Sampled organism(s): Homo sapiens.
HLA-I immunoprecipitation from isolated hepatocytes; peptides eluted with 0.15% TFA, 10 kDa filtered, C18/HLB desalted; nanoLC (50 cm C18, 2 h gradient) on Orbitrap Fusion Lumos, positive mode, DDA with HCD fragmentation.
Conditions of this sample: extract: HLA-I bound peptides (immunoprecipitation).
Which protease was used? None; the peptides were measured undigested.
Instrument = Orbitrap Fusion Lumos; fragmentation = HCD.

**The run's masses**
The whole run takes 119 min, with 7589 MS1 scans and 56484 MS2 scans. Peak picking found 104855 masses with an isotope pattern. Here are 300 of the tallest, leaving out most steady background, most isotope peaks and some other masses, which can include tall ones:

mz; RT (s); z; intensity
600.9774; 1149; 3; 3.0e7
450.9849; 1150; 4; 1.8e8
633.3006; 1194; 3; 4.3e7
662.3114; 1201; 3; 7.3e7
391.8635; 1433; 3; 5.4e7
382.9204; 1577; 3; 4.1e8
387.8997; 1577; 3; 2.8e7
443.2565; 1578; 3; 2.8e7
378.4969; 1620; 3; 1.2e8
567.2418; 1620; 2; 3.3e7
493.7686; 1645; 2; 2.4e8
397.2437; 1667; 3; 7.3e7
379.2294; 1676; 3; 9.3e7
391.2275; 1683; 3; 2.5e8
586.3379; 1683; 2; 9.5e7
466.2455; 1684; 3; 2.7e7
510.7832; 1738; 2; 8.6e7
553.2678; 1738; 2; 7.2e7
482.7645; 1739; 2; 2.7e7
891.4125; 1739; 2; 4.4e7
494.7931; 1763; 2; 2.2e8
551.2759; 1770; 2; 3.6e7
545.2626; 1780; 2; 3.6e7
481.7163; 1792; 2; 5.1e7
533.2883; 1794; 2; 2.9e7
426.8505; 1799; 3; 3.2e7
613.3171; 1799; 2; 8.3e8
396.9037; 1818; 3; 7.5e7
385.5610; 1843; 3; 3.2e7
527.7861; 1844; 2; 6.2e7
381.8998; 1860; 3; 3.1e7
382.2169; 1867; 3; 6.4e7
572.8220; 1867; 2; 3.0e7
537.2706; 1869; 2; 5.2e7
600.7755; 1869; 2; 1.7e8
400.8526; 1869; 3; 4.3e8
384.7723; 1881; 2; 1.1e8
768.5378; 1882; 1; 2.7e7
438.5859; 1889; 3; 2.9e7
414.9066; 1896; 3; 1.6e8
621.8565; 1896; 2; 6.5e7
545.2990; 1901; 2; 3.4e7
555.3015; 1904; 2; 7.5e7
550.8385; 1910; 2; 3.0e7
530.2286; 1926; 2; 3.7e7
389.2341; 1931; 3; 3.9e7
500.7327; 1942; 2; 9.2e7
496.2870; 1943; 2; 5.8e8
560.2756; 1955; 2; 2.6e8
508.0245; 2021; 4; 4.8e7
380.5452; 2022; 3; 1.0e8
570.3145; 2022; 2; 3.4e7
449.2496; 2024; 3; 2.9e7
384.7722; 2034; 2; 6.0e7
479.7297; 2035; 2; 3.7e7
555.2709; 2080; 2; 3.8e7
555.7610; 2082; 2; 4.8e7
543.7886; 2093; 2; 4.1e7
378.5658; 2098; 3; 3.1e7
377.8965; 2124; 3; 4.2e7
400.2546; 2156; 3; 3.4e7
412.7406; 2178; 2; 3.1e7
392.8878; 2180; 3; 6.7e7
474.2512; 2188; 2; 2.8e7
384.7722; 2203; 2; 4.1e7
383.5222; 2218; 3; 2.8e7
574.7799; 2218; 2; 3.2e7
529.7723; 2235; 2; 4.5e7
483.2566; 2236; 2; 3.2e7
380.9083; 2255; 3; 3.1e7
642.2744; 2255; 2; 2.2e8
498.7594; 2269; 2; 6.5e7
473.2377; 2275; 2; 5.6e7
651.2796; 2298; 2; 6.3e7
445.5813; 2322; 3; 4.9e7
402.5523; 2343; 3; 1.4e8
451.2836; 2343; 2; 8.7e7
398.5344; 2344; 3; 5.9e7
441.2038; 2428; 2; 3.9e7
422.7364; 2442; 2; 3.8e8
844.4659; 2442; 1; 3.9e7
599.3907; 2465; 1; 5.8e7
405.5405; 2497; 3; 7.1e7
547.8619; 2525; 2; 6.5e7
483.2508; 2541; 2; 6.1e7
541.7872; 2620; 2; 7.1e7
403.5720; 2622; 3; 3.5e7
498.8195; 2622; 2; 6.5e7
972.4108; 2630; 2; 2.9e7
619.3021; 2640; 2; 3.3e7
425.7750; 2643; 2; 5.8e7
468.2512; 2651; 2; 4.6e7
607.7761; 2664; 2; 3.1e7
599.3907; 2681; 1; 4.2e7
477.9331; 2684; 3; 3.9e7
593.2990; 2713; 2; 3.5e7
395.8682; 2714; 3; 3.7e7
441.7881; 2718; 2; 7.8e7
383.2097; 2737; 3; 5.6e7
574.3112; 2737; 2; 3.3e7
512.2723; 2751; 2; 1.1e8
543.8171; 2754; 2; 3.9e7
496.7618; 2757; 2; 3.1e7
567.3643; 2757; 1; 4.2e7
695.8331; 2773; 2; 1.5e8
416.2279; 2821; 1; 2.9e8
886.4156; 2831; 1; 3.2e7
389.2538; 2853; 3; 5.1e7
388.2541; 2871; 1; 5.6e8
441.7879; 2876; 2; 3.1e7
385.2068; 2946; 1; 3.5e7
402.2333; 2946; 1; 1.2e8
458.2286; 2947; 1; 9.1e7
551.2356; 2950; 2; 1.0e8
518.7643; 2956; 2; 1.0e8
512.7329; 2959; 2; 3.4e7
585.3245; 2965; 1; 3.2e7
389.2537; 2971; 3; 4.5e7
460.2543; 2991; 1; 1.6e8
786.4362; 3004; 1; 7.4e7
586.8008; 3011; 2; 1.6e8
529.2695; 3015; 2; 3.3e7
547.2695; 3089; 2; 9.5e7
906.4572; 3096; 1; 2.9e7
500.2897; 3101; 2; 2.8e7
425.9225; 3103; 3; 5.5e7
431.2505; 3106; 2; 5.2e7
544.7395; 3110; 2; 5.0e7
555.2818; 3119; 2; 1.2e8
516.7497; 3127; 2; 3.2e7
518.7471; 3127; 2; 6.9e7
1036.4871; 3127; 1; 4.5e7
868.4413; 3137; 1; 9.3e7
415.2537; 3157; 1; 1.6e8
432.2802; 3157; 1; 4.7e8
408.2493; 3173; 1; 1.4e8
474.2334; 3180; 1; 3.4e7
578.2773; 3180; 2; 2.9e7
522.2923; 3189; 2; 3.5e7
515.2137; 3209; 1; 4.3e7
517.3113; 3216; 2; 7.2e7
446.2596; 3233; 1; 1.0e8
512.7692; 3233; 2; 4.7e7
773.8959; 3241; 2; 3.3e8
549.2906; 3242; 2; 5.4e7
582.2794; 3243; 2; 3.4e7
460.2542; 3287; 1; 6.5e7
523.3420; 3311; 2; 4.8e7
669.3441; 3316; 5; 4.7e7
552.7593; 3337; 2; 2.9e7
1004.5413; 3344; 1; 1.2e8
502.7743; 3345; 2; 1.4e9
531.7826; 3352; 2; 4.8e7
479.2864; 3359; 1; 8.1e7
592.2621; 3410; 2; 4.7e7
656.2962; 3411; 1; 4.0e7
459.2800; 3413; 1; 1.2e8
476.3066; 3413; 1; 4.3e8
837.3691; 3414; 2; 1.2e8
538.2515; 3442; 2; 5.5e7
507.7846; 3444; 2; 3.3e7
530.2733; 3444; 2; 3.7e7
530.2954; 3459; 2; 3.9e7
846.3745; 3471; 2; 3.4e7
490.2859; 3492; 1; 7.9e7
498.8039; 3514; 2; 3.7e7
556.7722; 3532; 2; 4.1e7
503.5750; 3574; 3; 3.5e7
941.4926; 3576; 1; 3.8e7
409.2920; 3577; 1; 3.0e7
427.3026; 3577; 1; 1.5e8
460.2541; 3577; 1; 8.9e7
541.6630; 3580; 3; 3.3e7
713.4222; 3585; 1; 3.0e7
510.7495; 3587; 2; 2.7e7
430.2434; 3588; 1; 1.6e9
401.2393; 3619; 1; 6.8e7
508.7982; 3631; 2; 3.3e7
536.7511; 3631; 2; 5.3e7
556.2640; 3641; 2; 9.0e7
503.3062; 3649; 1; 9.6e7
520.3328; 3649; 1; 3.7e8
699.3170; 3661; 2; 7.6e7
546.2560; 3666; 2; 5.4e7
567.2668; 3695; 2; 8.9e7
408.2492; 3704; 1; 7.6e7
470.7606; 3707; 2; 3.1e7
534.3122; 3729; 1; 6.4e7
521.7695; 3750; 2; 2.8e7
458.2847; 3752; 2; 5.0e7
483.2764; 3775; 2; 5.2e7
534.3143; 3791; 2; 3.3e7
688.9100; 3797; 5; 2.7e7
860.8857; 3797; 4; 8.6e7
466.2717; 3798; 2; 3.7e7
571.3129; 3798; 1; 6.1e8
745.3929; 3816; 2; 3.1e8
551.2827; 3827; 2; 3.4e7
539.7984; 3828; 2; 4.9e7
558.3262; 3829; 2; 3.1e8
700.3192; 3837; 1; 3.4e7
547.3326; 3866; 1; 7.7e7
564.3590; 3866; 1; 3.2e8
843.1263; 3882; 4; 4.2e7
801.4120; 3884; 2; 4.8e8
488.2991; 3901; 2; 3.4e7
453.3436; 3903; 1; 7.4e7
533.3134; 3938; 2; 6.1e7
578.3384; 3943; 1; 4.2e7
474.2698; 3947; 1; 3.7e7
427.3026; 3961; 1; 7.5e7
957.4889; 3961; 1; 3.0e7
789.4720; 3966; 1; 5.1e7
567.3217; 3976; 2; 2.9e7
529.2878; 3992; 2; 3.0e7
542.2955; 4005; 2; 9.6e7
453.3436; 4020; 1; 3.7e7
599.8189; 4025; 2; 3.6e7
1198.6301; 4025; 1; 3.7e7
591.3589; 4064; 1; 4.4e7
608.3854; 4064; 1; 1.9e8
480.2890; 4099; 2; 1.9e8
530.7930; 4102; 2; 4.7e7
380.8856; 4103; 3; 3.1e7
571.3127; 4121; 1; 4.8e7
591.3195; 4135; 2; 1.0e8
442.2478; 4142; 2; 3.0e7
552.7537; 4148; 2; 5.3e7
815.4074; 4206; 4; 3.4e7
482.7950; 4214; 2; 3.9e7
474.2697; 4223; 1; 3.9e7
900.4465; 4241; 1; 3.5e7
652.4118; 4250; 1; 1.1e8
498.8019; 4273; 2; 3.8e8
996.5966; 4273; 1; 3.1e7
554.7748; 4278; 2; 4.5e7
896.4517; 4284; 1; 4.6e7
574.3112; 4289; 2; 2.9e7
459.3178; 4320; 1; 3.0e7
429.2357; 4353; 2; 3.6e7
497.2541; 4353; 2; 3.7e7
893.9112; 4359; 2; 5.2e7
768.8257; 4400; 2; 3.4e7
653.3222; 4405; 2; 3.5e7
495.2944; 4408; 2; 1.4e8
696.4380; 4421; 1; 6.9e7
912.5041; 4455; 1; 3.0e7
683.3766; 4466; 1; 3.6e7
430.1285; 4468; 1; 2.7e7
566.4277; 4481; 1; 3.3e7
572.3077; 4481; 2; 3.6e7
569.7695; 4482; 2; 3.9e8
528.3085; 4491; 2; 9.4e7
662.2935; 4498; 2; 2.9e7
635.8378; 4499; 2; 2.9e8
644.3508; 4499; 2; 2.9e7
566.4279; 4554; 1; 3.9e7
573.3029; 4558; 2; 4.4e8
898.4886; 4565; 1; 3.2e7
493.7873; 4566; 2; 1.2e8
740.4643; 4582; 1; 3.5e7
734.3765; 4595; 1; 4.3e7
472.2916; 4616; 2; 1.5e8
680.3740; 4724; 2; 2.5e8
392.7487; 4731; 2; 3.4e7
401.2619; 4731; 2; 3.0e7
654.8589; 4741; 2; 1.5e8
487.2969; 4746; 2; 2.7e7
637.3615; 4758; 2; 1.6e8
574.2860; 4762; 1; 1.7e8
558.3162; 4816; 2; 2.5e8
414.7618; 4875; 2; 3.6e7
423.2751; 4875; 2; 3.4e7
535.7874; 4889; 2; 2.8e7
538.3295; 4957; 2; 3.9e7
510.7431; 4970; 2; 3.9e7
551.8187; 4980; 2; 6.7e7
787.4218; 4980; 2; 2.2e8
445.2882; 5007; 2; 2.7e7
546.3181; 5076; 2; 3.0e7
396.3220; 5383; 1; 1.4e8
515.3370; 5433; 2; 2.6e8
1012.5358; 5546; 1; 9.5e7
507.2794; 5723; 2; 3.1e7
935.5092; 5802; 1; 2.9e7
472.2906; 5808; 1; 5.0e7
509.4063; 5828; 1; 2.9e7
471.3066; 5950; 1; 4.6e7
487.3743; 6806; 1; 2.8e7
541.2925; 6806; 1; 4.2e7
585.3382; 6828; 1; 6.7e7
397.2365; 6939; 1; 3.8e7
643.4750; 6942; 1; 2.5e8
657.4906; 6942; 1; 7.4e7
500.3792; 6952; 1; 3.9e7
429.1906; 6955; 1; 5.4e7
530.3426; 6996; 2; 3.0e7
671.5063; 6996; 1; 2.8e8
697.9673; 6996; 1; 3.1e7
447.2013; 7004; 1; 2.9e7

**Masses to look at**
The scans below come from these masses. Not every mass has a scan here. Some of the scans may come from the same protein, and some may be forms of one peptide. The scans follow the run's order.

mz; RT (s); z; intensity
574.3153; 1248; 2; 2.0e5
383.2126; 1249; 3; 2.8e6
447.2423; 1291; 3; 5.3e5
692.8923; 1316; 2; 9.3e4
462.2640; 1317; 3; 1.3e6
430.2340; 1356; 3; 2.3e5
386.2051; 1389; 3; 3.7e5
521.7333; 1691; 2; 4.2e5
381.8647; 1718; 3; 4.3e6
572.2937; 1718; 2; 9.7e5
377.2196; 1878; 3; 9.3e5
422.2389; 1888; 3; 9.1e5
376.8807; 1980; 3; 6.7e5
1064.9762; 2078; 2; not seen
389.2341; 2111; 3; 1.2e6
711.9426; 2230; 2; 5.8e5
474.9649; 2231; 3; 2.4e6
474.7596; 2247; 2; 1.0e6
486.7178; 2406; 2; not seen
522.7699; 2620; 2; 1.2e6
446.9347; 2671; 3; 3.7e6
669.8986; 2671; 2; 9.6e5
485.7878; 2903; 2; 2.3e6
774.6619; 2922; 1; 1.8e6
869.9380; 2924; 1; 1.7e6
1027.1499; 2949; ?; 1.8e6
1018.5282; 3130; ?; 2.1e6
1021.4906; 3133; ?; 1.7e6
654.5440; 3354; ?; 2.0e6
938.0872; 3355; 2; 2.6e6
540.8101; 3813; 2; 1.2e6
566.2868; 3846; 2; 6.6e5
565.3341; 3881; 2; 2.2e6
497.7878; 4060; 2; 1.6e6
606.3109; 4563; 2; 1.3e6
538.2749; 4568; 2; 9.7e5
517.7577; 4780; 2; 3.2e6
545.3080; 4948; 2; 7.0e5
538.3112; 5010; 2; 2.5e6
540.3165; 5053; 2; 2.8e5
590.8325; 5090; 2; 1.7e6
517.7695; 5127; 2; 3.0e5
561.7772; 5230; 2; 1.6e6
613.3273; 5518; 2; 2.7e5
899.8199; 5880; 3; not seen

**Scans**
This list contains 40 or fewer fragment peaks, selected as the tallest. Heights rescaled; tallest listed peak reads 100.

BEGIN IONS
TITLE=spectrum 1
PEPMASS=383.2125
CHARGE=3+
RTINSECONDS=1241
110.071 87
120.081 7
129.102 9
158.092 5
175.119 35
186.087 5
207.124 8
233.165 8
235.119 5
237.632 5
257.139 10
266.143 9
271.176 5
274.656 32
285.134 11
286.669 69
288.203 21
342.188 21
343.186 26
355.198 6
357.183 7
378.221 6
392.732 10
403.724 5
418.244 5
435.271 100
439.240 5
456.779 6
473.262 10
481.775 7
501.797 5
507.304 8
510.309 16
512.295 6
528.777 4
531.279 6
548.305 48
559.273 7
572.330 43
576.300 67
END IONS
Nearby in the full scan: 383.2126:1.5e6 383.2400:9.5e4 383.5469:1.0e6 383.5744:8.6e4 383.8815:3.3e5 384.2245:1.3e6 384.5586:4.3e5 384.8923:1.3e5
Interpretation: GQRPHHFLR [confident, 99%]
From: Tryptophan--tRNA ligase, cytoplasmic (WARS1, P23381)
Assignments:
435.271: y(3)
110.071: imm H
286.669: y(4)^2+
576.300: b(5)
548.305: a(5)
572.330: y(4)
175.119: y(1)
342.188: b(3)
288.203: y(2)
285.134: int HF
473.262: y(7)-17^2+
257.139: int HF-28
207.124: int PH-28
357.183: b(6)^2+
120.081: imm F
559.273: b(5)-17
481.775: y(7)^2+
355.198: y(5)^2+
271.176: y(2)-17
439.240: b(4)
186.087: b(2)
418.244: y(3)-17
403.724: y(6)^2+
158.092: a(2)
235.119: int PH

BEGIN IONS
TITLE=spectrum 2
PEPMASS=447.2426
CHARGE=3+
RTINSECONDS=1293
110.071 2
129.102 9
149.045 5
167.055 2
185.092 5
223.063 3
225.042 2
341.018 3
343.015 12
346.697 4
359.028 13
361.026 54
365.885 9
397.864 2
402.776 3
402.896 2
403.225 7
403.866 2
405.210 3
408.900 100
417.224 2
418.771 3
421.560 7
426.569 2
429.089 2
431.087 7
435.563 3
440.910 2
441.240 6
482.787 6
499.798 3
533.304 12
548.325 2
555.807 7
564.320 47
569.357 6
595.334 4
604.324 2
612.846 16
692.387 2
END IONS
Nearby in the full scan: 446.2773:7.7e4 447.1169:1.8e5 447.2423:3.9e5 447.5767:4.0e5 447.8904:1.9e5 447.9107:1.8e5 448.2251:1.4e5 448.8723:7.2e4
Interpretation: DPYRFKKRTE [confident, 99%]
From: Large ribosomal subunit protein uL2 (RPL8, P62917)
Assignments:
408.900: y(9)^3+
564.320: y(8)^2+
612.846: y(9)^2+
533.304: y(4)
555.807: y(8)-17^2+
482.787: y(7)^2+
441.240: prec-18^3+
185.092: a(2)
595.334: int YRFK
405.210: y(3)
692.387: int PYRFK
417.224: int PYR

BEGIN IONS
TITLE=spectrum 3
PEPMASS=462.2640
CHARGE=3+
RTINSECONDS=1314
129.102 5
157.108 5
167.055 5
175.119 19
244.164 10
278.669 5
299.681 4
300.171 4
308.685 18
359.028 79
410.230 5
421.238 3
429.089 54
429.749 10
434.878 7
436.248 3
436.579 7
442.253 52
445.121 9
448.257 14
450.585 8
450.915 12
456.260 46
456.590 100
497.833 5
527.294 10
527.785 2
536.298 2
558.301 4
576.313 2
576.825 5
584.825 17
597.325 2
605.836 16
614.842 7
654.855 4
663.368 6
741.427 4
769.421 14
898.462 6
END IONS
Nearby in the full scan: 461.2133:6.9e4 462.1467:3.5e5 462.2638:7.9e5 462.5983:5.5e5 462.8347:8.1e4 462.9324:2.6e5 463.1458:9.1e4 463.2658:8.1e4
Interpretation: RIQELEERRR [confident, 99%]
From: EP300-interacting inhibitor of differentiation 2 (EID2, Q8N6I1)
Assignments:
456.590: prec-17^3+
442.253: int ERR
456.260: prec-18^3+
175.119: y(1)
308.685: y(4)^2+
605.836: b(9)^2+
769.421: b(6)
244.164: y(3)^2+
429.749: y(6)^2+
527.294: b(4)
614.842: y(9)^2+
898.462: b(7)
157.108: y(1)-18
410.230: y(9)^3+
300.171: y(4)-17^2+
741.427: a(6)
299.681: y(4)-18^2+
558.301: y(8)^2+
421.238: y(6)-17^2+
597.325: b(9)-17^2+
527.785: b(8)^2+

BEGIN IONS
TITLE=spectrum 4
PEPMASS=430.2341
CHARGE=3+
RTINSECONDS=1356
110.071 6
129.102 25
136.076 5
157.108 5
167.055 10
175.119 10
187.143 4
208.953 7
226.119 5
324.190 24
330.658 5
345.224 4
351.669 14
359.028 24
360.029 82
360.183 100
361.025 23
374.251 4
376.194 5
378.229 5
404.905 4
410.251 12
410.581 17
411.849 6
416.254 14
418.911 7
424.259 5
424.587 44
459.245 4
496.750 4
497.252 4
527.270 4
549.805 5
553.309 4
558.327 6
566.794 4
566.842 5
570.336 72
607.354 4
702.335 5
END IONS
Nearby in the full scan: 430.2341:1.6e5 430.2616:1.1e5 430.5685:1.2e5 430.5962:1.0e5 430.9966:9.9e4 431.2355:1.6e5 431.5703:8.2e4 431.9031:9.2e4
Interpretation: RYRQDPQLGR [probable, 90%]
From: Nucleotide exchange factor SIL1 (SIL1, Q9H173)
Assignments:
360.183: b(5)^2+
570.336: y(5)
351.669: b(5)-17^2+
175.119: y(1)
136.076: imm Y
157.108: y(1)-18
702.335: b(5)-17
553.309: y(5)-17
345.224: y(3)
566.794: y(9)^2+
459.245: b(3)-17

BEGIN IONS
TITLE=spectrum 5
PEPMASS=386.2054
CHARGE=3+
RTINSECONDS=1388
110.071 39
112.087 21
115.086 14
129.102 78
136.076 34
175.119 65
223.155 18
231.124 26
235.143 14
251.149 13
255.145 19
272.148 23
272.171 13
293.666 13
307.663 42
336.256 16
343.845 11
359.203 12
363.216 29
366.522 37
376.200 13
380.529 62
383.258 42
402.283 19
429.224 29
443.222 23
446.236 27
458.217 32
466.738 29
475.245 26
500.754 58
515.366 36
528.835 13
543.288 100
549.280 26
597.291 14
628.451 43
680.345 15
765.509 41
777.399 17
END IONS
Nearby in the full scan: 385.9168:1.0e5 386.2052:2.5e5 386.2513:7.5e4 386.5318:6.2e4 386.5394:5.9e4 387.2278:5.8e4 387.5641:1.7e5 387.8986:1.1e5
Interpretation: no peptide assigned

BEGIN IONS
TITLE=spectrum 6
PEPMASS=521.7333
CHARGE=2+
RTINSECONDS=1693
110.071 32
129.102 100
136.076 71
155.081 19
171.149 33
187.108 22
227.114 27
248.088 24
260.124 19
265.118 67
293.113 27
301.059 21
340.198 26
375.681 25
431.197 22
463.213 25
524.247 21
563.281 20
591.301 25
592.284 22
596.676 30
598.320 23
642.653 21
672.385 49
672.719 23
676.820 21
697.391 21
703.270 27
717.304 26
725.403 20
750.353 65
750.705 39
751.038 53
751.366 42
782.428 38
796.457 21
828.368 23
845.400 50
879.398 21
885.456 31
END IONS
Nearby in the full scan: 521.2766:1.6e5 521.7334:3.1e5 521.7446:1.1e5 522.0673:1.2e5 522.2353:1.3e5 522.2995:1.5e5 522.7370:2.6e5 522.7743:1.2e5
Interpretation: YEGTHDIHA [confident, 99%]
From: Glutaryl-CoA dehydrogenase, mitochondrial (GCDH, Q92947)
Assignments:
136.076: imm Y
265.118: a(2)
750.353: y(7)
110.071: imm H
703.270: b(6)
227.114: y(2)
293.113: b(2)
340.198: y(3)
375.681: y(7)^2+
592.284: y(5)
431.197: y(8)-18^2+
879.398: y(8)

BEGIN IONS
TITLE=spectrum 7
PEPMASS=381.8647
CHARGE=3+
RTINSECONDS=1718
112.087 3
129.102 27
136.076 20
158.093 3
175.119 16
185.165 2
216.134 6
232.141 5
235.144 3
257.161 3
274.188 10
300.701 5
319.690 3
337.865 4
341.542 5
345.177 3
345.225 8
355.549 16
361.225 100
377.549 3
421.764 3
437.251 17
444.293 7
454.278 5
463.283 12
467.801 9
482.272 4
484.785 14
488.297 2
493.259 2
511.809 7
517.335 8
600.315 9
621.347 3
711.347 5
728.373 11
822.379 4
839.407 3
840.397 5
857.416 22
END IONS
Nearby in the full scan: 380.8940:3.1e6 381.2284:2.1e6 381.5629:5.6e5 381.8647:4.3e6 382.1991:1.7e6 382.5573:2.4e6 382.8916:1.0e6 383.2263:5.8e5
Interpretation: ASKEQYYVR [confident, 99%]
From: Protein bicaudal D homolog 2 (BICD2, Q8TD16)
Assignments:
857.416: y(6)
136.076: imm Y
437.251: y(3)
175.119: y(1)
728.373: y(5)
274.188: y(2)
600.315: y(4)
711.347: y(5)-17
840.397: y(6)-17
257.161: y(2)-17
158.093: y(1)-17
345.177: int SKE
112.087: imm R-17
839.407: y(6)-18
493.259: y(7)^2+

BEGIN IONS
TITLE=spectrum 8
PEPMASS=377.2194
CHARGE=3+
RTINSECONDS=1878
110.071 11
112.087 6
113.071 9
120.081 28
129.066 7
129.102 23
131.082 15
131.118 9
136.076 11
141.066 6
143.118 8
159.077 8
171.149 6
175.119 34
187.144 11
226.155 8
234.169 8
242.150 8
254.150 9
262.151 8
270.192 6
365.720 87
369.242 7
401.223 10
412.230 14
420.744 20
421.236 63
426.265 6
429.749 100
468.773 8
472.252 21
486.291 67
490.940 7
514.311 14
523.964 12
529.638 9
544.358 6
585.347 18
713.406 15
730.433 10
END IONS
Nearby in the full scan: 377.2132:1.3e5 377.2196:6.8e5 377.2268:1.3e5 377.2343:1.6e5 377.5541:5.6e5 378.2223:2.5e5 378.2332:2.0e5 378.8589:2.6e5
Interpretation: GTLQGAALRSR [confident, 99%]
From: Putative uncharacterized protein FAM30A (FAM30A, Q9NZY2)
Assignments:
429.749: y(8)^2+
365.720: y(7)^2+
486.291: y(9)^2+
421.236: y(8)-17^2+
175.119: y(1)
420.744: y(8)-18^2+
585.347: y(5)-17
131.082: a(2)
713.406: y(7)-17
514.311: y(4)-17
401.223: y(3)-17
730.433: y(7)
254.150: b(3)-18
159.077: b(2)
262.151: y(2)
242.150: int LQ
129.066: int GA
141.066: b(2)-18
270.192: int LR
112.087: imm R-17

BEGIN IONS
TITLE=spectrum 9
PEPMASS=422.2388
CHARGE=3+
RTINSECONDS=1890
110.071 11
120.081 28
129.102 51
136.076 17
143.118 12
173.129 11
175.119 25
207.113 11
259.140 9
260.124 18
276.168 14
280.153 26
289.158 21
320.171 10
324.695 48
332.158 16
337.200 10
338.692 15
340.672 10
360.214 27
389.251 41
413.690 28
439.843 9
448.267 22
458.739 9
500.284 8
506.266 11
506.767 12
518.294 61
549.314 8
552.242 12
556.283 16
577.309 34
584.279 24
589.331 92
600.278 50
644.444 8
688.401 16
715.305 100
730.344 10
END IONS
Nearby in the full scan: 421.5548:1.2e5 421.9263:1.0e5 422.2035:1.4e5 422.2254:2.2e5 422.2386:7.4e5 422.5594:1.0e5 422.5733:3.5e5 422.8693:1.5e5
Interpretation: RYKEVAELTR [confident, 99%]
From: Spectrin beta chain, non-erythrocytic 1 (SPTBN1, Q01082)
Assignments:
589.331: y(5)
518.294: y(4)
389.251: y(3)
577.309: b(4)
280.153: b(4)-18^2+
175.119: y(1)
448.267: b(3)
289.158: b(4)^2+
136.076: imm Y
688.401: y(6)
338.692: b(5)^2+
276.168: y(2)
320.171: b(2)
259.140: y(2)-17
549.314: a(4)
500.284: y(4)-18

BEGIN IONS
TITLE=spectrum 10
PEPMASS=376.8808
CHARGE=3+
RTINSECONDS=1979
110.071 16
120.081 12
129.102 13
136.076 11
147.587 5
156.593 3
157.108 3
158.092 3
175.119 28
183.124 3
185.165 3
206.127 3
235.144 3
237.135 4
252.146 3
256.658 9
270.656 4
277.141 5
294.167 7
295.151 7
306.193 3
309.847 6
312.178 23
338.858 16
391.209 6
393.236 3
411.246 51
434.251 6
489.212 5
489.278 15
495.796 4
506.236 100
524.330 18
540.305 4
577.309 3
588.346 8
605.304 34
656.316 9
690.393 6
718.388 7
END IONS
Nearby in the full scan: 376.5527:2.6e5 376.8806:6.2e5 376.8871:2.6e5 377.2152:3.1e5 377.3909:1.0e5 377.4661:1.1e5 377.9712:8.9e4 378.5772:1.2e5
Interpretation: RYADVIVHR [confident, 99%]
From: Exosome complex exonuclease RRP44 (DIS3, Q9Y2L1)
Assignments:
506.236: b(4)
411.246: y(3)
605.304: b(5)
175.119: y(1)
312.178: y(2)
524.330: y(4)
110.071: imm H
136.076: imm Y
295.151: y(2)-17
718.388: b(6)
391.209: b(3)
690.393: a(6)
489.212: b(4)-17
237.135: int VH
158.092: y(1)-17
577.309: a(5)
206.127: y(3)^2+
156.593: y(2)^2+
157.108: y(1)-18
Likely also present: HRVFVNRSL, 3+, precursor 376.55. Ions: b(2) 294.167, b(3) 393.236, y(4) 489.278, b(4) 540.305, y(5) 588.346

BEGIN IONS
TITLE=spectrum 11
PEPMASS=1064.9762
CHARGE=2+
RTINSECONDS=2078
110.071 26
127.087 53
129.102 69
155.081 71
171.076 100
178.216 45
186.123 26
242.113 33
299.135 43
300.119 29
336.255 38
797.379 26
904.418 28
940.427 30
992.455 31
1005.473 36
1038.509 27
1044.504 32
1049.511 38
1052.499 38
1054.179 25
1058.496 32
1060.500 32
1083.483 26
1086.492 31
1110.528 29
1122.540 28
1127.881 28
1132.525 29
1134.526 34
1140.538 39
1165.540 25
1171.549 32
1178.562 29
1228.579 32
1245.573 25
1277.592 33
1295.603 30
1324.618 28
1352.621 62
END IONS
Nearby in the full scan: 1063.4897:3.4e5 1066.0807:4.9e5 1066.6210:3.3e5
Interpretation: no reliable match

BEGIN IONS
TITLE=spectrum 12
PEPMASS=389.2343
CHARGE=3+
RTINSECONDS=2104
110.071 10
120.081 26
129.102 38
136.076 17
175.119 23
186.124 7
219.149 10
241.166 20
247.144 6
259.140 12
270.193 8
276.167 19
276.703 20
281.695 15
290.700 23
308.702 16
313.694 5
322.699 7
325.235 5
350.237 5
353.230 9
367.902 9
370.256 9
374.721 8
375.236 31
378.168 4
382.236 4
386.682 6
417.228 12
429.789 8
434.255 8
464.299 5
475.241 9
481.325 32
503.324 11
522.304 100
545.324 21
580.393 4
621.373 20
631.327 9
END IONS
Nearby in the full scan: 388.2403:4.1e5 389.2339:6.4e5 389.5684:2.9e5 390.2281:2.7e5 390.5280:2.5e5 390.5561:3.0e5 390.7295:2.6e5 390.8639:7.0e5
Interpretation: RLM(ox)KVFVTR [confident, 99%]
From: Glyoxylate reductase/hydroxypyruvate reductase (GRHPR, Q9UBQ7)
Assignments:
522.304: y(4)
481.325: b(4)-64
375.236: y(3)
120.081: imm F
175.119: y(1)
545.324: b(4)
621.373: y(5)
276.167: y(2)
417.228: b(3)
259.140: y(2)-17
219.149: int VF-28
367.902: prec-64^3+
353.230: b(3)-64
270.193: b(2)
322.699: b(5)^2+
247.144: int VF
313.694: b(5)-18^2+
580.393: b(5)-64

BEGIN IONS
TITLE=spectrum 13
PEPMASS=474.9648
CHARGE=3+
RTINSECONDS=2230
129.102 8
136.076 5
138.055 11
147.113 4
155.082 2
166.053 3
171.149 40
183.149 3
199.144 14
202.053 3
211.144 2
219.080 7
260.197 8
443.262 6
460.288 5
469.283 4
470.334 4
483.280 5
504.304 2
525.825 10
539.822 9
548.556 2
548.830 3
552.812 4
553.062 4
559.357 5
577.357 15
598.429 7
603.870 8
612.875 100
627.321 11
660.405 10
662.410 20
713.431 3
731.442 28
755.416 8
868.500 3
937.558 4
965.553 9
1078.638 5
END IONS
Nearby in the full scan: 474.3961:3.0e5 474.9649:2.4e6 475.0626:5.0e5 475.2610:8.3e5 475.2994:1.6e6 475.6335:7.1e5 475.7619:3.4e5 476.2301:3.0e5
Interpretation: VVAGGGRIDKPILK [confident, 99%]
From: Large ribosomal subunit protein uL2 (RPL8, P62917)
Assignments:
612.875: y(12)^2+
171.149: a(2)
662.410: y(13)^2+
577.357: y(11)^2+
199.144: b(2)
260.197: y(2)
129.102: y(1)-18
603.870: y(12)-18^2+
598.429: y(5)
147.113: y(1)
470.334: y(4)
183.149: int PI-28
211.144: int PI

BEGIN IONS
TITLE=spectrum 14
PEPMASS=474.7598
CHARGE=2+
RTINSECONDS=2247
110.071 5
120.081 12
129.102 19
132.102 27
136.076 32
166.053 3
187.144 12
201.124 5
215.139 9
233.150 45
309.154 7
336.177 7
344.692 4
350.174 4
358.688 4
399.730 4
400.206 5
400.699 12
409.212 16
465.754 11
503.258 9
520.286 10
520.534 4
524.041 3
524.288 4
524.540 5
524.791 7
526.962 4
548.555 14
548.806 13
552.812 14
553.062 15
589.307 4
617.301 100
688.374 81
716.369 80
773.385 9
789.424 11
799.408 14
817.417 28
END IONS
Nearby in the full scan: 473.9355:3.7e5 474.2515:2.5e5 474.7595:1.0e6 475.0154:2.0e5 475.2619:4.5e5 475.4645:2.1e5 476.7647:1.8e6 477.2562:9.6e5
Interpretation: SRTSANVTI [confident, 98%]
From: Cytoskeleton-associated protein 2 (CKAP2, Q8WWK9)
Assignments:
617.301: b(6)
688.374: a(7)
716.369: b(7)
233.150: y(2)
817.417: b(8)
132.102: y(1)
409.212: b(8)^2+
799.408: b(8)-18
400.699: b(8)-17^2+
465.754: prec-18^2+
789.424: a(8)
503.258: b(5)
215.139: y(2)-18
309.154: b(6)^2+
201.124: int VT
400.206: b(8)-18^2+
358.688: b(7)^2+
350.174: b(7)-17^2+
589.307: a(6)

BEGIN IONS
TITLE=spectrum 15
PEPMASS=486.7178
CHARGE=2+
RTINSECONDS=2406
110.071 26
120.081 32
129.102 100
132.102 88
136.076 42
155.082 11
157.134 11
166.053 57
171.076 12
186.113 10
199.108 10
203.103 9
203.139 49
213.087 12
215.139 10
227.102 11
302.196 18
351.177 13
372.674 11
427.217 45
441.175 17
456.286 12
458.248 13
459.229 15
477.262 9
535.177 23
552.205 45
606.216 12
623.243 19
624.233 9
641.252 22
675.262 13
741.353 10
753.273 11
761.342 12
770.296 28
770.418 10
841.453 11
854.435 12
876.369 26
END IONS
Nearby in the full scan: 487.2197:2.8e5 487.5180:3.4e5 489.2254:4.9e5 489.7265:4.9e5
Interpretation: EPNNDAEAL [possible, 45%]; alternatively DPNQDAEAL [possible, 45%]
More than one peptide fits the precursor and some of the fragments.
From: Protein bicaudal D homolog 2 (BICD2, Q8TD16), if the peptide is right
Assignments under the best match:
132.102: y(1)
203.139: y(2)
552.205: b(5)-18
770.296: b(7)
641.252: b(6)
623.243: b(6)-18
441.175: int PNND
227.102: b(2)
753.273: b(7)-17
199.108: a(2)

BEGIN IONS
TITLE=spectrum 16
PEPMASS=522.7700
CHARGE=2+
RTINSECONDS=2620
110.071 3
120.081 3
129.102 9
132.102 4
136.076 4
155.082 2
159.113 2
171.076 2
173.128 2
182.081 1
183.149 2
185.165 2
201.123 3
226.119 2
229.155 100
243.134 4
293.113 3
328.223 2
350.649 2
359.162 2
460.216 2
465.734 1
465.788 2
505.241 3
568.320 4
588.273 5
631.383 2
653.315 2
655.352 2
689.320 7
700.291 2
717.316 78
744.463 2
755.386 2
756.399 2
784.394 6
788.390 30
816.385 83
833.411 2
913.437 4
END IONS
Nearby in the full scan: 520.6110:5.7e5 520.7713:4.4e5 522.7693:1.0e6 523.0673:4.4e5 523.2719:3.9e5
Interpretation: SRDTQEVPL [confident, 99%]
From: YTH domain-containing family protein 2 (YTHDF2, Q9Y5A9) (or a close relative)
Assignments:
229.155: y(2)
816.385: b(7)
717.316: b(6)
788.390: a(7)
689.320: a(6)
588.273: b(5)
913.437: b(8)
132.102: y(1)
350.649: b(6)-17^2+
460.216: b(4)
328.223: y(3)
700.291: b(6)-17

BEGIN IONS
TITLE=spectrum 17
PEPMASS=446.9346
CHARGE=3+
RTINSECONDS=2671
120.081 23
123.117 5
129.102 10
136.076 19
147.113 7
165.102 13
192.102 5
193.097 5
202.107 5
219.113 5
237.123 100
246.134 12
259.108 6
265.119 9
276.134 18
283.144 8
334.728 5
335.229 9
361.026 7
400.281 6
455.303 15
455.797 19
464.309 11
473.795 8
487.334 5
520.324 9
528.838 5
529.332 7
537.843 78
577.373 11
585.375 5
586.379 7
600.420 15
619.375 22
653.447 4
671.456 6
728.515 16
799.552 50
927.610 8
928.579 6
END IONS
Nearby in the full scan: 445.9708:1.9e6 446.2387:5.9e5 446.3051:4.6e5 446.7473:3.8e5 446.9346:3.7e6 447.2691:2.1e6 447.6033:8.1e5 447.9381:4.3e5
Interpretation: TYFQAKIRALK [confident, 99%]
From: Sulfhydryl oxidase 1 (QSOX1, O00391)
Assignments:
237.123: a(2)
537.843: y(9)^2+
799.552: y(7)
120.081: imm F
619.375: y(10)^2+
455.797: y(8)-17^2+
136.076: imm Y
276.134: int FQ
728.515: y(6)
600.420: y(5)
464.309: y(8)^2+
129.102: y(1)-18
265.119: b(2)
927.610: y(8)
147.113: y(1)
529.332: y(9)-17^2+
400.281: y(7)^2+
487.334: y(4)

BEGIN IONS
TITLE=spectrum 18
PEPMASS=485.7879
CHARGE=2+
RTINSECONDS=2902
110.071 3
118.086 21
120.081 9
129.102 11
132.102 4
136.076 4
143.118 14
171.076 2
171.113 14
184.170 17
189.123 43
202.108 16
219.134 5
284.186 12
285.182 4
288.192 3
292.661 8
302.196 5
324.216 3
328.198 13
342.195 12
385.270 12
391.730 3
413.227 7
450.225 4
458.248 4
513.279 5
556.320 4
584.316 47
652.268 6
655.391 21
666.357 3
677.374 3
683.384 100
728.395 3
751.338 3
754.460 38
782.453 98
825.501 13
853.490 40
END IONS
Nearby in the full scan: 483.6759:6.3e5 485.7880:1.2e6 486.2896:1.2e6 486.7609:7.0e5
Interpretation: ERVQAVVAV [confident, 98%]
From: Spectrin beta chain, non-erythrocytic 1 (SPTBN1, Q01082)
Assignments:
683.384: b(6)
782.453: b(7)
584.316: b(5)
189.123: y(2)
853.490: b(8)
754.460: a(7)
655.391: a(6)
118.086: y(1)
171.113: y(2)-18
825.501: a(8)
342.195: b(6)^2+
292.661: b(5)^2+
513.279: b(4)
556.320: a(5)
288.192: y(3)
666.357: b(6)-17
391.730: b(7)^2+

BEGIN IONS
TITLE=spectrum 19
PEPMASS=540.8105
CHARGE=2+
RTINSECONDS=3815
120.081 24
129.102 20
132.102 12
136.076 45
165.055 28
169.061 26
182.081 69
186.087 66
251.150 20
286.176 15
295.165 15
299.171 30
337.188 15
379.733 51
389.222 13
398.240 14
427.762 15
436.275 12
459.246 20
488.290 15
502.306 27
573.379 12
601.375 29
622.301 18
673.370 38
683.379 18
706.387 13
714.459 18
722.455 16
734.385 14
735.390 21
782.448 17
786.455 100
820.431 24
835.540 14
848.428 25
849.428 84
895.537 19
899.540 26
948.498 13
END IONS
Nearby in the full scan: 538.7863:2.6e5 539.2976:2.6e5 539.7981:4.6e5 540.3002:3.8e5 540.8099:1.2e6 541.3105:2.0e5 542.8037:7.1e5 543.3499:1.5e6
Interpretation: GQLVKM(ox)LLY [confident, 99%]
From: Rab GDP dissociation inhibitor beta (GDI2, P50395) (or a close relative)
Assignments:
786.455: b(7)
182.081: y(1)
186.087: b(2)
136.076: imm Y
673.370: b(6)
299.171: b(3)
502.306: int KM(ox)LL
169.061: b(2)-17
899.540: b(8)
895.537: y(7)
683.379: y(5)
782.448: y(6)
722.455: b(7)-64
337.188: b(6)^2+
488.290: int LVKM(ox)
295.165: y(2)
835.540: b(8)-64
398.240: b(4)
389.222: int KM(ox)L

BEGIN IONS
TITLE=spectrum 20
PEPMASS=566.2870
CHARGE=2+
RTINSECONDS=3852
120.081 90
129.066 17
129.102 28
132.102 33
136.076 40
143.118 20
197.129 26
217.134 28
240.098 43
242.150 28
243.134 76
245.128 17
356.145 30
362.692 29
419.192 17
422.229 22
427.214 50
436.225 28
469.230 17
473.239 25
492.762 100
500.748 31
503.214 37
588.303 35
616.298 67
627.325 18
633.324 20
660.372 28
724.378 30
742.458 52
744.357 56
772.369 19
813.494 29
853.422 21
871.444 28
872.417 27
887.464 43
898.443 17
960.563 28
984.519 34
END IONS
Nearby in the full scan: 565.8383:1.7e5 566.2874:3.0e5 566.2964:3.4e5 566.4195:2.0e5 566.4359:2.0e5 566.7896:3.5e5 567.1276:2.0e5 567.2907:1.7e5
Interpretation: FPEEIQQQI [confident, 99%]
From: AP-3 complex subunit sigma-2 (AP3S2, P59780)
Assignments:
120.081: imm F
243.134: y(2)-17
616.298: b(5)
744.357: b(6)
503.214: b(4)
588.303: a(5)
132.102: y(1)
356.145: int PEE
242.150: y(2)-18
217.134: a(2)
872.417: b(7)
245.128: b(2)
469.230: int PEEI

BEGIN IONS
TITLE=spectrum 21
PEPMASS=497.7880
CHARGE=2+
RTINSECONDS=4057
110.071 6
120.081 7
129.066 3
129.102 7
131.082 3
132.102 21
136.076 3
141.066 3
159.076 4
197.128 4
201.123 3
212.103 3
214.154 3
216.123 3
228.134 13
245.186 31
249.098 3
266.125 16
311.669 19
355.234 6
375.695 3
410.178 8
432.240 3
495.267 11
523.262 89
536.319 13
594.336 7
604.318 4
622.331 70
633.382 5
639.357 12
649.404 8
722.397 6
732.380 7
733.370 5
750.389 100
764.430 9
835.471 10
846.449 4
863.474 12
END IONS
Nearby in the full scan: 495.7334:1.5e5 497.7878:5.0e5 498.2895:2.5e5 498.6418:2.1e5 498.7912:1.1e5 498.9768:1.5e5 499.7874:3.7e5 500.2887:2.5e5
Interpretation: HQSGIVQLL [confident, 99%]
From: Angio-associated migratory cell protein (AAMP, Q13685)
Assignments:
750.389: b(7)
523.262: b(5)
622.331: b(6)
245.186: y(2)
132.102: y(1)
311.669: b(6)^2+
266.125: b(2)
228.134: int VQ
863.474: b(8)
495.267: a(5)
410.178: b(4)
732.380: b(7)-18
594.336: a(6)
722.397: a(7)
355.234: y(3)-18
110.071: imm H
733.370: b(7)-17
604.318: b(6)-18
846.449: b(8)-17
375.695: b(7)^2+
249.098: b(2)-17
432.240: b(8)^2+

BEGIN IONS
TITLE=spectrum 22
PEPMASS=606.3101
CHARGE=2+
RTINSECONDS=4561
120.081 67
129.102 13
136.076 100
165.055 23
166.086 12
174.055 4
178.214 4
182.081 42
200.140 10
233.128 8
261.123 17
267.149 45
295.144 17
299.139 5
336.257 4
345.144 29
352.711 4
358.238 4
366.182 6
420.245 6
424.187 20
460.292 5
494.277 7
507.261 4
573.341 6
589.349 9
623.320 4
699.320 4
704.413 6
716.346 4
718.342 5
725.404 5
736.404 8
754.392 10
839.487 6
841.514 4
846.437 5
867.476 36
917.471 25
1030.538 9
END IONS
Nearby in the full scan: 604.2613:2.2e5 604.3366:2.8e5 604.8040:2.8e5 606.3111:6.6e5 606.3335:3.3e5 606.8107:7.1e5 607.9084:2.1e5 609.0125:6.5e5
Interpretation: FFAKIPYYY [confident, 99%]
From: Nuclear body protein SP140-like protein (SP140L, Q9H930) (or a close relative)
Assignments:
136.076: imm Y
120.081: imm F
267.149: a(2)
182.081: y(1)
867.476: b(7)
345.144: y(2)
917.471: y(7)
424.187: int PYY
261.123: int PY
295.144: b(2)
200.140: int AK
589.349: b(5)-18
1030.538: b(8)
233.128: int PY-28
494.277: b(4)
704.413: b(6)
366.182: b(3)
839.487: a(7)
718.342: y(5)
846.437: y(6)
460.292: int FAKI
352.711: b(6)^2+
507.261: b(8)-17^2+

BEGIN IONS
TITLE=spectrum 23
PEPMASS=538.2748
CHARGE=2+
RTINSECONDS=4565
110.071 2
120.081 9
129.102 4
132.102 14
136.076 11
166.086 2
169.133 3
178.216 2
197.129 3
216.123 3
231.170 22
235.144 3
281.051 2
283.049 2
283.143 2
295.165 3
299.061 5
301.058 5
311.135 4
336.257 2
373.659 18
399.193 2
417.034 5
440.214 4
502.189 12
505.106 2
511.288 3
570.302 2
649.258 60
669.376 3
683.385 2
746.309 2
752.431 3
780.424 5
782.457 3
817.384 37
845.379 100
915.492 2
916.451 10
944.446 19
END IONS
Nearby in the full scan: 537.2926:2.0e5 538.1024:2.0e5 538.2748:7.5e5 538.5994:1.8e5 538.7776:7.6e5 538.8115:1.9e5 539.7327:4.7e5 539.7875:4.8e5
Interpretation: DRDDFPVVL [confident, 99%]
From: Ras-related protein R-Ras (RRAS, P10301)
Assignments:
845.379: b(7)
649.258: b(5)
817.384: a(7)
231.170: y(2)
944.446: b(8)
373.659: b(6)^2+
132.102: y(1)
502.189: b(4)
916.451: a(8)
120.081: imm F
169.133: int PV-28
197.129: int PV
746.309: b(6)

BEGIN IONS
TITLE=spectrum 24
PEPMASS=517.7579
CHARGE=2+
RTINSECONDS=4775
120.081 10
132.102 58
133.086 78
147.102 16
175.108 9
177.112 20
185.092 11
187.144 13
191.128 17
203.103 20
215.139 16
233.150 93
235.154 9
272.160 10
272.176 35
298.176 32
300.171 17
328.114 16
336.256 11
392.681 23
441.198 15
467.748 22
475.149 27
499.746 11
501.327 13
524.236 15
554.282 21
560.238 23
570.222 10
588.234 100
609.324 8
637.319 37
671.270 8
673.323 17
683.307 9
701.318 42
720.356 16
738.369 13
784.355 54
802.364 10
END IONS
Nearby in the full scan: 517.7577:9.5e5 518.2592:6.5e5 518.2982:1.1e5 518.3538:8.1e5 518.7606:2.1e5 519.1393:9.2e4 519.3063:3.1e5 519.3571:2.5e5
Interpretation: M(ox)PDDLLTTL [confident, 99%]
From: Cyclic AMP-dependent transcription factor ATF-4 (ATF4, P18848)
Assignments:
588.234: b(5)
233.150: y(2)
132.102: y(1)
784.355: b(7)-18
701.318: b(6)
637.319: b(6)-64
475.149: b(4)
560.238: a(5)
554.282: int PDDLL
203.103: int TT
673.323: a(6)
215.139: y(2)-18
328.114: int PDD
441.198: int PDDL
524.236: b(5)-64
738.369: b(7)-64
185.092: int TT-18
570.222: b(5)-18
802.364: b(7)
683.307: b(6)-18
175.108: int TT-28

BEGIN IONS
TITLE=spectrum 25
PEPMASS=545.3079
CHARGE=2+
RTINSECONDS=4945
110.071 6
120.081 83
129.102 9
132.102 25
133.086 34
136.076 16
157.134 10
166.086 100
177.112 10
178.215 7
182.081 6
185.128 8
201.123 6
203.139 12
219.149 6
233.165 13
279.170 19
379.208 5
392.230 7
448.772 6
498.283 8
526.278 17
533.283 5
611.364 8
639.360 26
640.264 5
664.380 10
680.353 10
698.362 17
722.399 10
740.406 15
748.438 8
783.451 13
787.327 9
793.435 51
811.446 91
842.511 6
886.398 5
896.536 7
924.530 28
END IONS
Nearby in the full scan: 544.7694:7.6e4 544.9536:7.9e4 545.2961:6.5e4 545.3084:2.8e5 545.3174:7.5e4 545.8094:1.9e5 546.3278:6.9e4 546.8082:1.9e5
Interpretation: LFQHITALF [confident, 99%]
From: JNK1/MAPK8-associated membrane protein (JKAMP, Q9P055)
Assignments:
166.086: y(1)
811.446: b(7)
120.081: imm F
793.435: b(7)-18
924.530: b(8)
639.360: b(5)
279.170: y(2)
526.278: b(4)
740.406: b(6)
233.165: a(2)
783.451: a(7)
722.399: b(6)-18
157.134: int AL-28
498.283: a(4)
185.128: int AL
611.364: a(5)
896.536: a(8)
110.071: imm H
379.208: int QHI

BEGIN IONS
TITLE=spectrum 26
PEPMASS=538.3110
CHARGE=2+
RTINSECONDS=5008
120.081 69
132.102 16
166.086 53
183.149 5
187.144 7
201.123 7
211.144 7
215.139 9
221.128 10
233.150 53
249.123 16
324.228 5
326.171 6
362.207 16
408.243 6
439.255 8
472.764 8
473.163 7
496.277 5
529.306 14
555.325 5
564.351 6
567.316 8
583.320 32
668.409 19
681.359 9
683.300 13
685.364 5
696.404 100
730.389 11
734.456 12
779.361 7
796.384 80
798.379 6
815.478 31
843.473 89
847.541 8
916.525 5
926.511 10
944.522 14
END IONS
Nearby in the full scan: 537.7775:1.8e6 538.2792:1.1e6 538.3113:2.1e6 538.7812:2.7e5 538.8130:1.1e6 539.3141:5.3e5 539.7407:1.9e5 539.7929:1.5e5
Interpretation: ERSPLLFTL [confident, 98%]
From: Tetratricopeptide repeat protein 27 (TTC27, Q6P3X3)
Assignments:
696.404: b(6)
843.473: b(7)
120.081: imm F
233.150: y(2)
583.320: b(5)
815.478: a(7)
668.409: a(6)
249.123: int FT
132.102: y(1)
362.207: y(3)-18
529.306: prec-18^2+
944.522: b(8)
926.511: b(8)-18
221.128: int FT-28
215.139: y(2)-18
472.764: b(8)^2+
211.144: int PL
916.525: a(8)
183.149: int PL-28
324.228: int PLL
555.325: a(5)

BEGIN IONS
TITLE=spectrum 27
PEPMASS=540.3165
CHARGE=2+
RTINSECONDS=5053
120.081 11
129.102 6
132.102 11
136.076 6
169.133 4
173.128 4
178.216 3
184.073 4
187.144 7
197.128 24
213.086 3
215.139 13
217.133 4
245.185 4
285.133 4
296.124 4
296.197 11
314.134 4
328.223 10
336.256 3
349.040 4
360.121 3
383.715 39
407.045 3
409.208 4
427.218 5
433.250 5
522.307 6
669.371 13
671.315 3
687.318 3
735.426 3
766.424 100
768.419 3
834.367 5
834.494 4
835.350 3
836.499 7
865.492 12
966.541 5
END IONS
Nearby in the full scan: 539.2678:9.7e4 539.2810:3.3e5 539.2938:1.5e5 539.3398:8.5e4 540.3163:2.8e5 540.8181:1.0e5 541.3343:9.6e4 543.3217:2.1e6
Interpretation: LTVPFARYL [confident, 99%]
From: Histidine--tRNA ligase, mitochondrial (HARS2, P49590) (or a close relative)
Assignments:
766.424: y(6)
383.715: y(6)^2+
197.128: b(2)-18
215.139: b(2)
669.371: y(5)
865.492: y(7)
296.197: b(3)-18
120.081: imm F
132.102: y(1)
187.144: a(2)
136.076: imm Y
522.307: y(4)
966.541: y(8)
433.250: y(7)^2+

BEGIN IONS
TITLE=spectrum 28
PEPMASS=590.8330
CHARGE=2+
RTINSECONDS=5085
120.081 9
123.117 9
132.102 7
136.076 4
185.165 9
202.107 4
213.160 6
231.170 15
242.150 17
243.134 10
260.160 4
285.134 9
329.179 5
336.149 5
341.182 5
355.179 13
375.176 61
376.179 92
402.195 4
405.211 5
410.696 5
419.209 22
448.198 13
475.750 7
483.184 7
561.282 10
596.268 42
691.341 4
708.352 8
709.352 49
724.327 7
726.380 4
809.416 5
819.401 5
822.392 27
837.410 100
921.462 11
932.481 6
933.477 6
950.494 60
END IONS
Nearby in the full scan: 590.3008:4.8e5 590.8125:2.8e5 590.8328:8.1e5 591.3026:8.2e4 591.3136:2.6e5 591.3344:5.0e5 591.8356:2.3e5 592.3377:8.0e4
Interpretation: THDELIQLVL [confident, 99%]
From: Rab11 family-interacting protein 1 (RAB11FIP1, Q6WKZ4)
Assignments:
837.410: b(7)
950.494: b(8)
709.352: b(6)
596.268: b(5)
419.209: b(7)^2+
242.150: int IQ
231.170: y(2)
355.179: b(6)^2+
243.134: int EL
483.184: b(4)
132.102: y(1)
475.750: b(8)^2+
933.477: b(8)-18 isotope
932.481: b(8)-18
213.160: y(2)-18
809.416: a(7)
410.696: b(7)-17^2+
819.401: b(7)-18
691.341: b(6)-18

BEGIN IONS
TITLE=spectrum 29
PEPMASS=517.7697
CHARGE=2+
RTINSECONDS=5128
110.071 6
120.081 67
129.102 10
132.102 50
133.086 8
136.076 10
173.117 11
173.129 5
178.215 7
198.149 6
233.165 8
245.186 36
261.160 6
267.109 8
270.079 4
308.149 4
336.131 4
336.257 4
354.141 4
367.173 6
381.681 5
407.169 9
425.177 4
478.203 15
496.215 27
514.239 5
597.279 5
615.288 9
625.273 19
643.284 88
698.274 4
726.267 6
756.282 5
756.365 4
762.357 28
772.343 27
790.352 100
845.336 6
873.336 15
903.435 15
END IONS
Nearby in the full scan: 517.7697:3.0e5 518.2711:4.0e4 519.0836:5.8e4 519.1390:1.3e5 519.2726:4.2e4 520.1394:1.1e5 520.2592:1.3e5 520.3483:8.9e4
Interpretation: EHSAAFFLL [confident, 99%]
From: DmX-like protein 1 (DMXL1, Q9Y485)
Assignments:
790.352: b(7)
643.284: b(6)
120.081: imm F
132.102: y(1)
245.186: y(2)
762.357: a(7)
496.215: b(5)
772.343: b(7)-18
625.273: b(6)-18
903.435: b(8)
478.203: b(5)-18
615.288: a(6)
407.169: b(4)-18
233.165: int FL-28
267.109: b(2)
110.071: imm H
261.160: int FL
367.173: int HSAA
336.131: b(3)-18
425.177: b(4)
354.141: b(3)

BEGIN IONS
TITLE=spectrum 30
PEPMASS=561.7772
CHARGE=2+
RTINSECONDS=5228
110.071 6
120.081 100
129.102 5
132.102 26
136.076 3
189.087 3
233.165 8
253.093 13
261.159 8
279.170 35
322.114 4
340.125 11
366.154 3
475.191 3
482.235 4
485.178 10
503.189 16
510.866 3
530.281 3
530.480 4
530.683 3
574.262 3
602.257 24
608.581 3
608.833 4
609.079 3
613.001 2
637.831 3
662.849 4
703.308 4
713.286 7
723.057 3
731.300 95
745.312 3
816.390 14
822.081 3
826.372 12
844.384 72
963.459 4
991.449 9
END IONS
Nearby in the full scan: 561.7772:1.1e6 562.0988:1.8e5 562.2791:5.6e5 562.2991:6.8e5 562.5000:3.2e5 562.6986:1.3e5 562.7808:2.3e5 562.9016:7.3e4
Interpretation: DHSYVELFL [confident, 99%]
From: Heterogeneous nuclear ribonucleoprotein H2 (HNRNPH2, P55795)
Assignments:
120.081: imm F
731.300: b(6)
844.384: b(7)
279.170: y(2)
132.102: y(1)
602.257: b(5)
503.189: b(4)
816.390: a(7)
253.093: b(2)
826.372: b(7)-18
340.125: b(3)
485.178: b(4)-18
991.449: b(8)
261.159: y(2)-18
713.286: b(6)-18
110.071: imm H
322.114: b(3)-18
703.308: a(6)
963.459: a(8)
574.262: a(5)
136.076: imm Y
475.191: a(4)
366.154: b(6)^2+

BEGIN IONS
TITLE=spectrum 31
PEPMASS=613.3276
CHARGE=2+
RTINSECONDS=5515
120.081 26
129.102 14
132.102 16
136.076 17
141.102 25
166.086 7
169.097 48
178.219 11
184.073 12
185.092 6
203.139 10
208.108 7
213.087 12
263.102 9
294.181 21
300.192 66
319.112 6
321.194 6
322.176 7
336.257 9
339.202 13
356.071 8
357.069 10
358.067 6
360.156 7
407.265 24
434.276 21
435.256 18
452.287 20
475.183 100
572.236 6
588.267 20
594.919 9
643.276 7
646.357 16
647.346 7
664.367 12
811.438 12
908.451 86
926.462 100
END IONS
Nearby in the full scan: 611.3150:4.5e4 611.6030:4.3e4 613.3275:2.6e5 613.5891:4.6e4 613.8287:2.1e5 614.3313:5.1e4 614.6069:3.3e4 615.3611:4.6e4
Interpretation: QPILPDFDPAL [confident, 99%]
From: Ecto-NOX disulfide-thiol exchanger 2 (ENOX2, Q16206)
Assignments:
475.183: int PDFD
926.462: b(8)
908.451: b(8)-18
300.192: y(3)
169.097: int PA
120.081: imm F
141.102: int PA-28
434.276: b(4)-18
452.287: b(4)
435.256: b(4)-17
646.357: b(6)-18
132.102: y(1)
339.202: b(3)
664.367: b(6)
213.087: int PD
811.438: b(7)
203.139: y(2)
263.102: int DF
322.176: b(3)-17
360.156: int PDF
643.276: int PDFDPA
647.346: b(6)-17
208.108: b(2)-18
572.236: int PDFDP
185.092: int PD-28
321.194: b(3)-18

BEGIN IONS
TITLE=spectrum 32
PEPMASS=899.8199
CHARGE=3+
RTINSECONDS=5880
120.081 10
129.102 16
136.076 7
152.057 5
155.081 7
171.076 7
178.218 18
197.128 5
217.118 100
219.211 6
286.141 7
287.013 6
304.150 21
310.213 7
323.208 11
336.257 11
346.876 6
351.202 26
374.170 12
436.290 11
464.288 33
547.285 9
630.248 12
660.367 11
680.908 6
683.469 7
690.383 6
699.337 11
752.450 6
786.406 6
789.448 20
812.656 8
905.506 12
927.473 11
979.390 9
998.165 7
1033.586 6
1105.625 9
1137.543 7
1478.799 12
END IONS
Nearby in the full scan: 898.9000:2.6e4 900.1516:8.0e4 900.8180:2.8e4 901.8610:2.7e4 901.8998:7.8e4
Interpretation: unidentified

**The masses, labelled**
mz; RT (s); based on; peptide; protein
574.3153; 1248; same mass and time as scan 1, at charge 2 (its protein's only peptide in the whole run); GQRPHHFLR; WARS1 (rests on one peptide)
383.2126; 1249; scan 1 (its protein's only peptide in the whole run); GQRPHHFLR; WARS1 (rests on one peptide)
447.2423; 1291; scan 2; DPYRFKKRTE; RPL8
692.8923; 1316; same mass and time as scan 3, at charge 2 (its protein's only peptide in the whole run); RIQELEERRR; EID2 (rests on one peptide)
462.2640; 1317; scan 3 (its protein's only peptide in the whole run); RIQELEERRR; EID2 (rests on one peptide)
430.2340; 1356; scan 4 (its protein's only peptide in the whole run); RYRQDPQLGR; SIL1 (rests on one peptide)
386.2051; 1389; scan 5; unlabelled; -
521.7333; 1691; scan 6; YEGTHDIHA; GCDH
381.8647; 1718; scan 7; ASKEQYYVR; BICD2
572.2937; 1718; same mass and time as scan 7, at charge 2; ASKEQYYVR; BICD2
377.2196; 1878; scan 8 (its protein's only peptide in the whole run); GTLQGAALRSR; FAM30A (rests on one peptide)
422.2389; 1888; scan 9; RYKEVAELTR; SPTBN1
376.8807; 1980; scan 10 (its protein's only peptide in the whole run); RYADVIVHR; DIS3 (rests on one peptide)
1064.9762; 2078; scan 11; unlabelled; -
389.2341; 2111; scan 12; RLM(ox)KVFVTR; GRHPR
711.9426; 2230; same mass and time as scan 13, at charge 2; VVAGGGRIDKPILK; RPL8
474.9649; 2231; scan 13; VVAGGGRIDKPILK; RPL8
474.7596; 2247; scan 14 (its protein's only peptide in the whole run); SRTSANVTI; CKAP2 (rests on one peptide)
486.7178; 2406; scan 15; EPNNDAEAL (only a guess); BICD2, if the peptide is right
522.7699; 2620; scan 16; SRDTQEVPL; YTHDF2 (or a close relative)
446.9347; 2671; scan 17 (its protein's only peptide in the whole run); TYFQAKIRALK; QSOX1 (rests on one peptide)
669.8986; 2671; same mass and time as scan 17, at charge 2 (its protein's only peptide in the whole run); TYFQAKIRALK; QSOX1 (rests on one peptide)
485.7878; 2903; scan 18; ERVQAVVAV; SPTBN1
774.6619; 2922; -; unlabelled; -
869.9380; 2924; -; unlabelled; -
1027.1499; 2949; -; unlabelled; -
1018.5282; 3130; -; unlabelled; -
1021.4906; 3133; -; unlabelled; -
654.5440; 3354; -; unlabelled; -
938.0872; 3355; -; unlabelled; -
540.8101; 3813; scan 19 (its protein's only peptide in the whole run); GQLVKM(ox)LLY; GDI2 (or a close relative) (rests on one peptide)
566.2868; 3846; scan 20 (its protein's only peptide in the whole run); FPEEIQQQI; AP3S2 (rests on one peptide)
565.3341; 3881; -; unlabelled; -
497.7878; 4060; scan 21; HQSGIVQLL; AAMP
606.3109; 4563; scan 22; FFAKIPYYY; SP140L (or a close relative)
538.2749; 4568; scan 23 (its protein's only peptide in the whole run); DRDDFPVVL; RRAS (rests on one peptide)
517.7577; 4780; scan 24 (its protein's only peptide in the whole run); M(ox)PDDLLTTL; ATF4 (rests on one peptide)
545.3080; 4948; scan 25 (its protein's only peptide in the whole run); LFQHITALF; JKAMP (rests on one peptide)
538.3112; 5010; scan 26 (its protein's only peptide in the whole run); ERSPLLFTL; TTC27 (rests on one peptide)
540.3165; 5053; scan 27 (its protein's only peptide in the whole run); LTVPFARYL; HARS2 (or a close relative) (rests on one peptide)
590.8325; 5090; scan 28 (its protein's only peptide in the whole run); THDELIQLVL; RAB11FIP1 (rests on one peptide)
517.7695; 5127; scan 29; EHSAAFFLL; DMXL1
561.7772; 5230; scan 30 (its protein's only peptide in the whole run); DHSYVELFL; HNRNPH2 (rests on one peptide)
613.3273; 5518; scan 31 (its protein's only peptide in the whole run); QPILPDFDPAL; ENOX2 (rests on one peptide)
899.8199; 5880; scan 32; unlabelled; -

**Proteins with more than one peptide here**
- Scans 2 and 13: 2 peptides of Large ribosomal subunit protein uL2 (RPL8, P62917). These scans cover residues 65-74 and 168-181 of its 257 residues.
- Scans 9 and 18: 2 peptides of Spectrin beta chain, non-erythrocytic 1 (SPTBN1, Q01082). These scans cover residues 476-484 and 830-839 of its 2364 residues.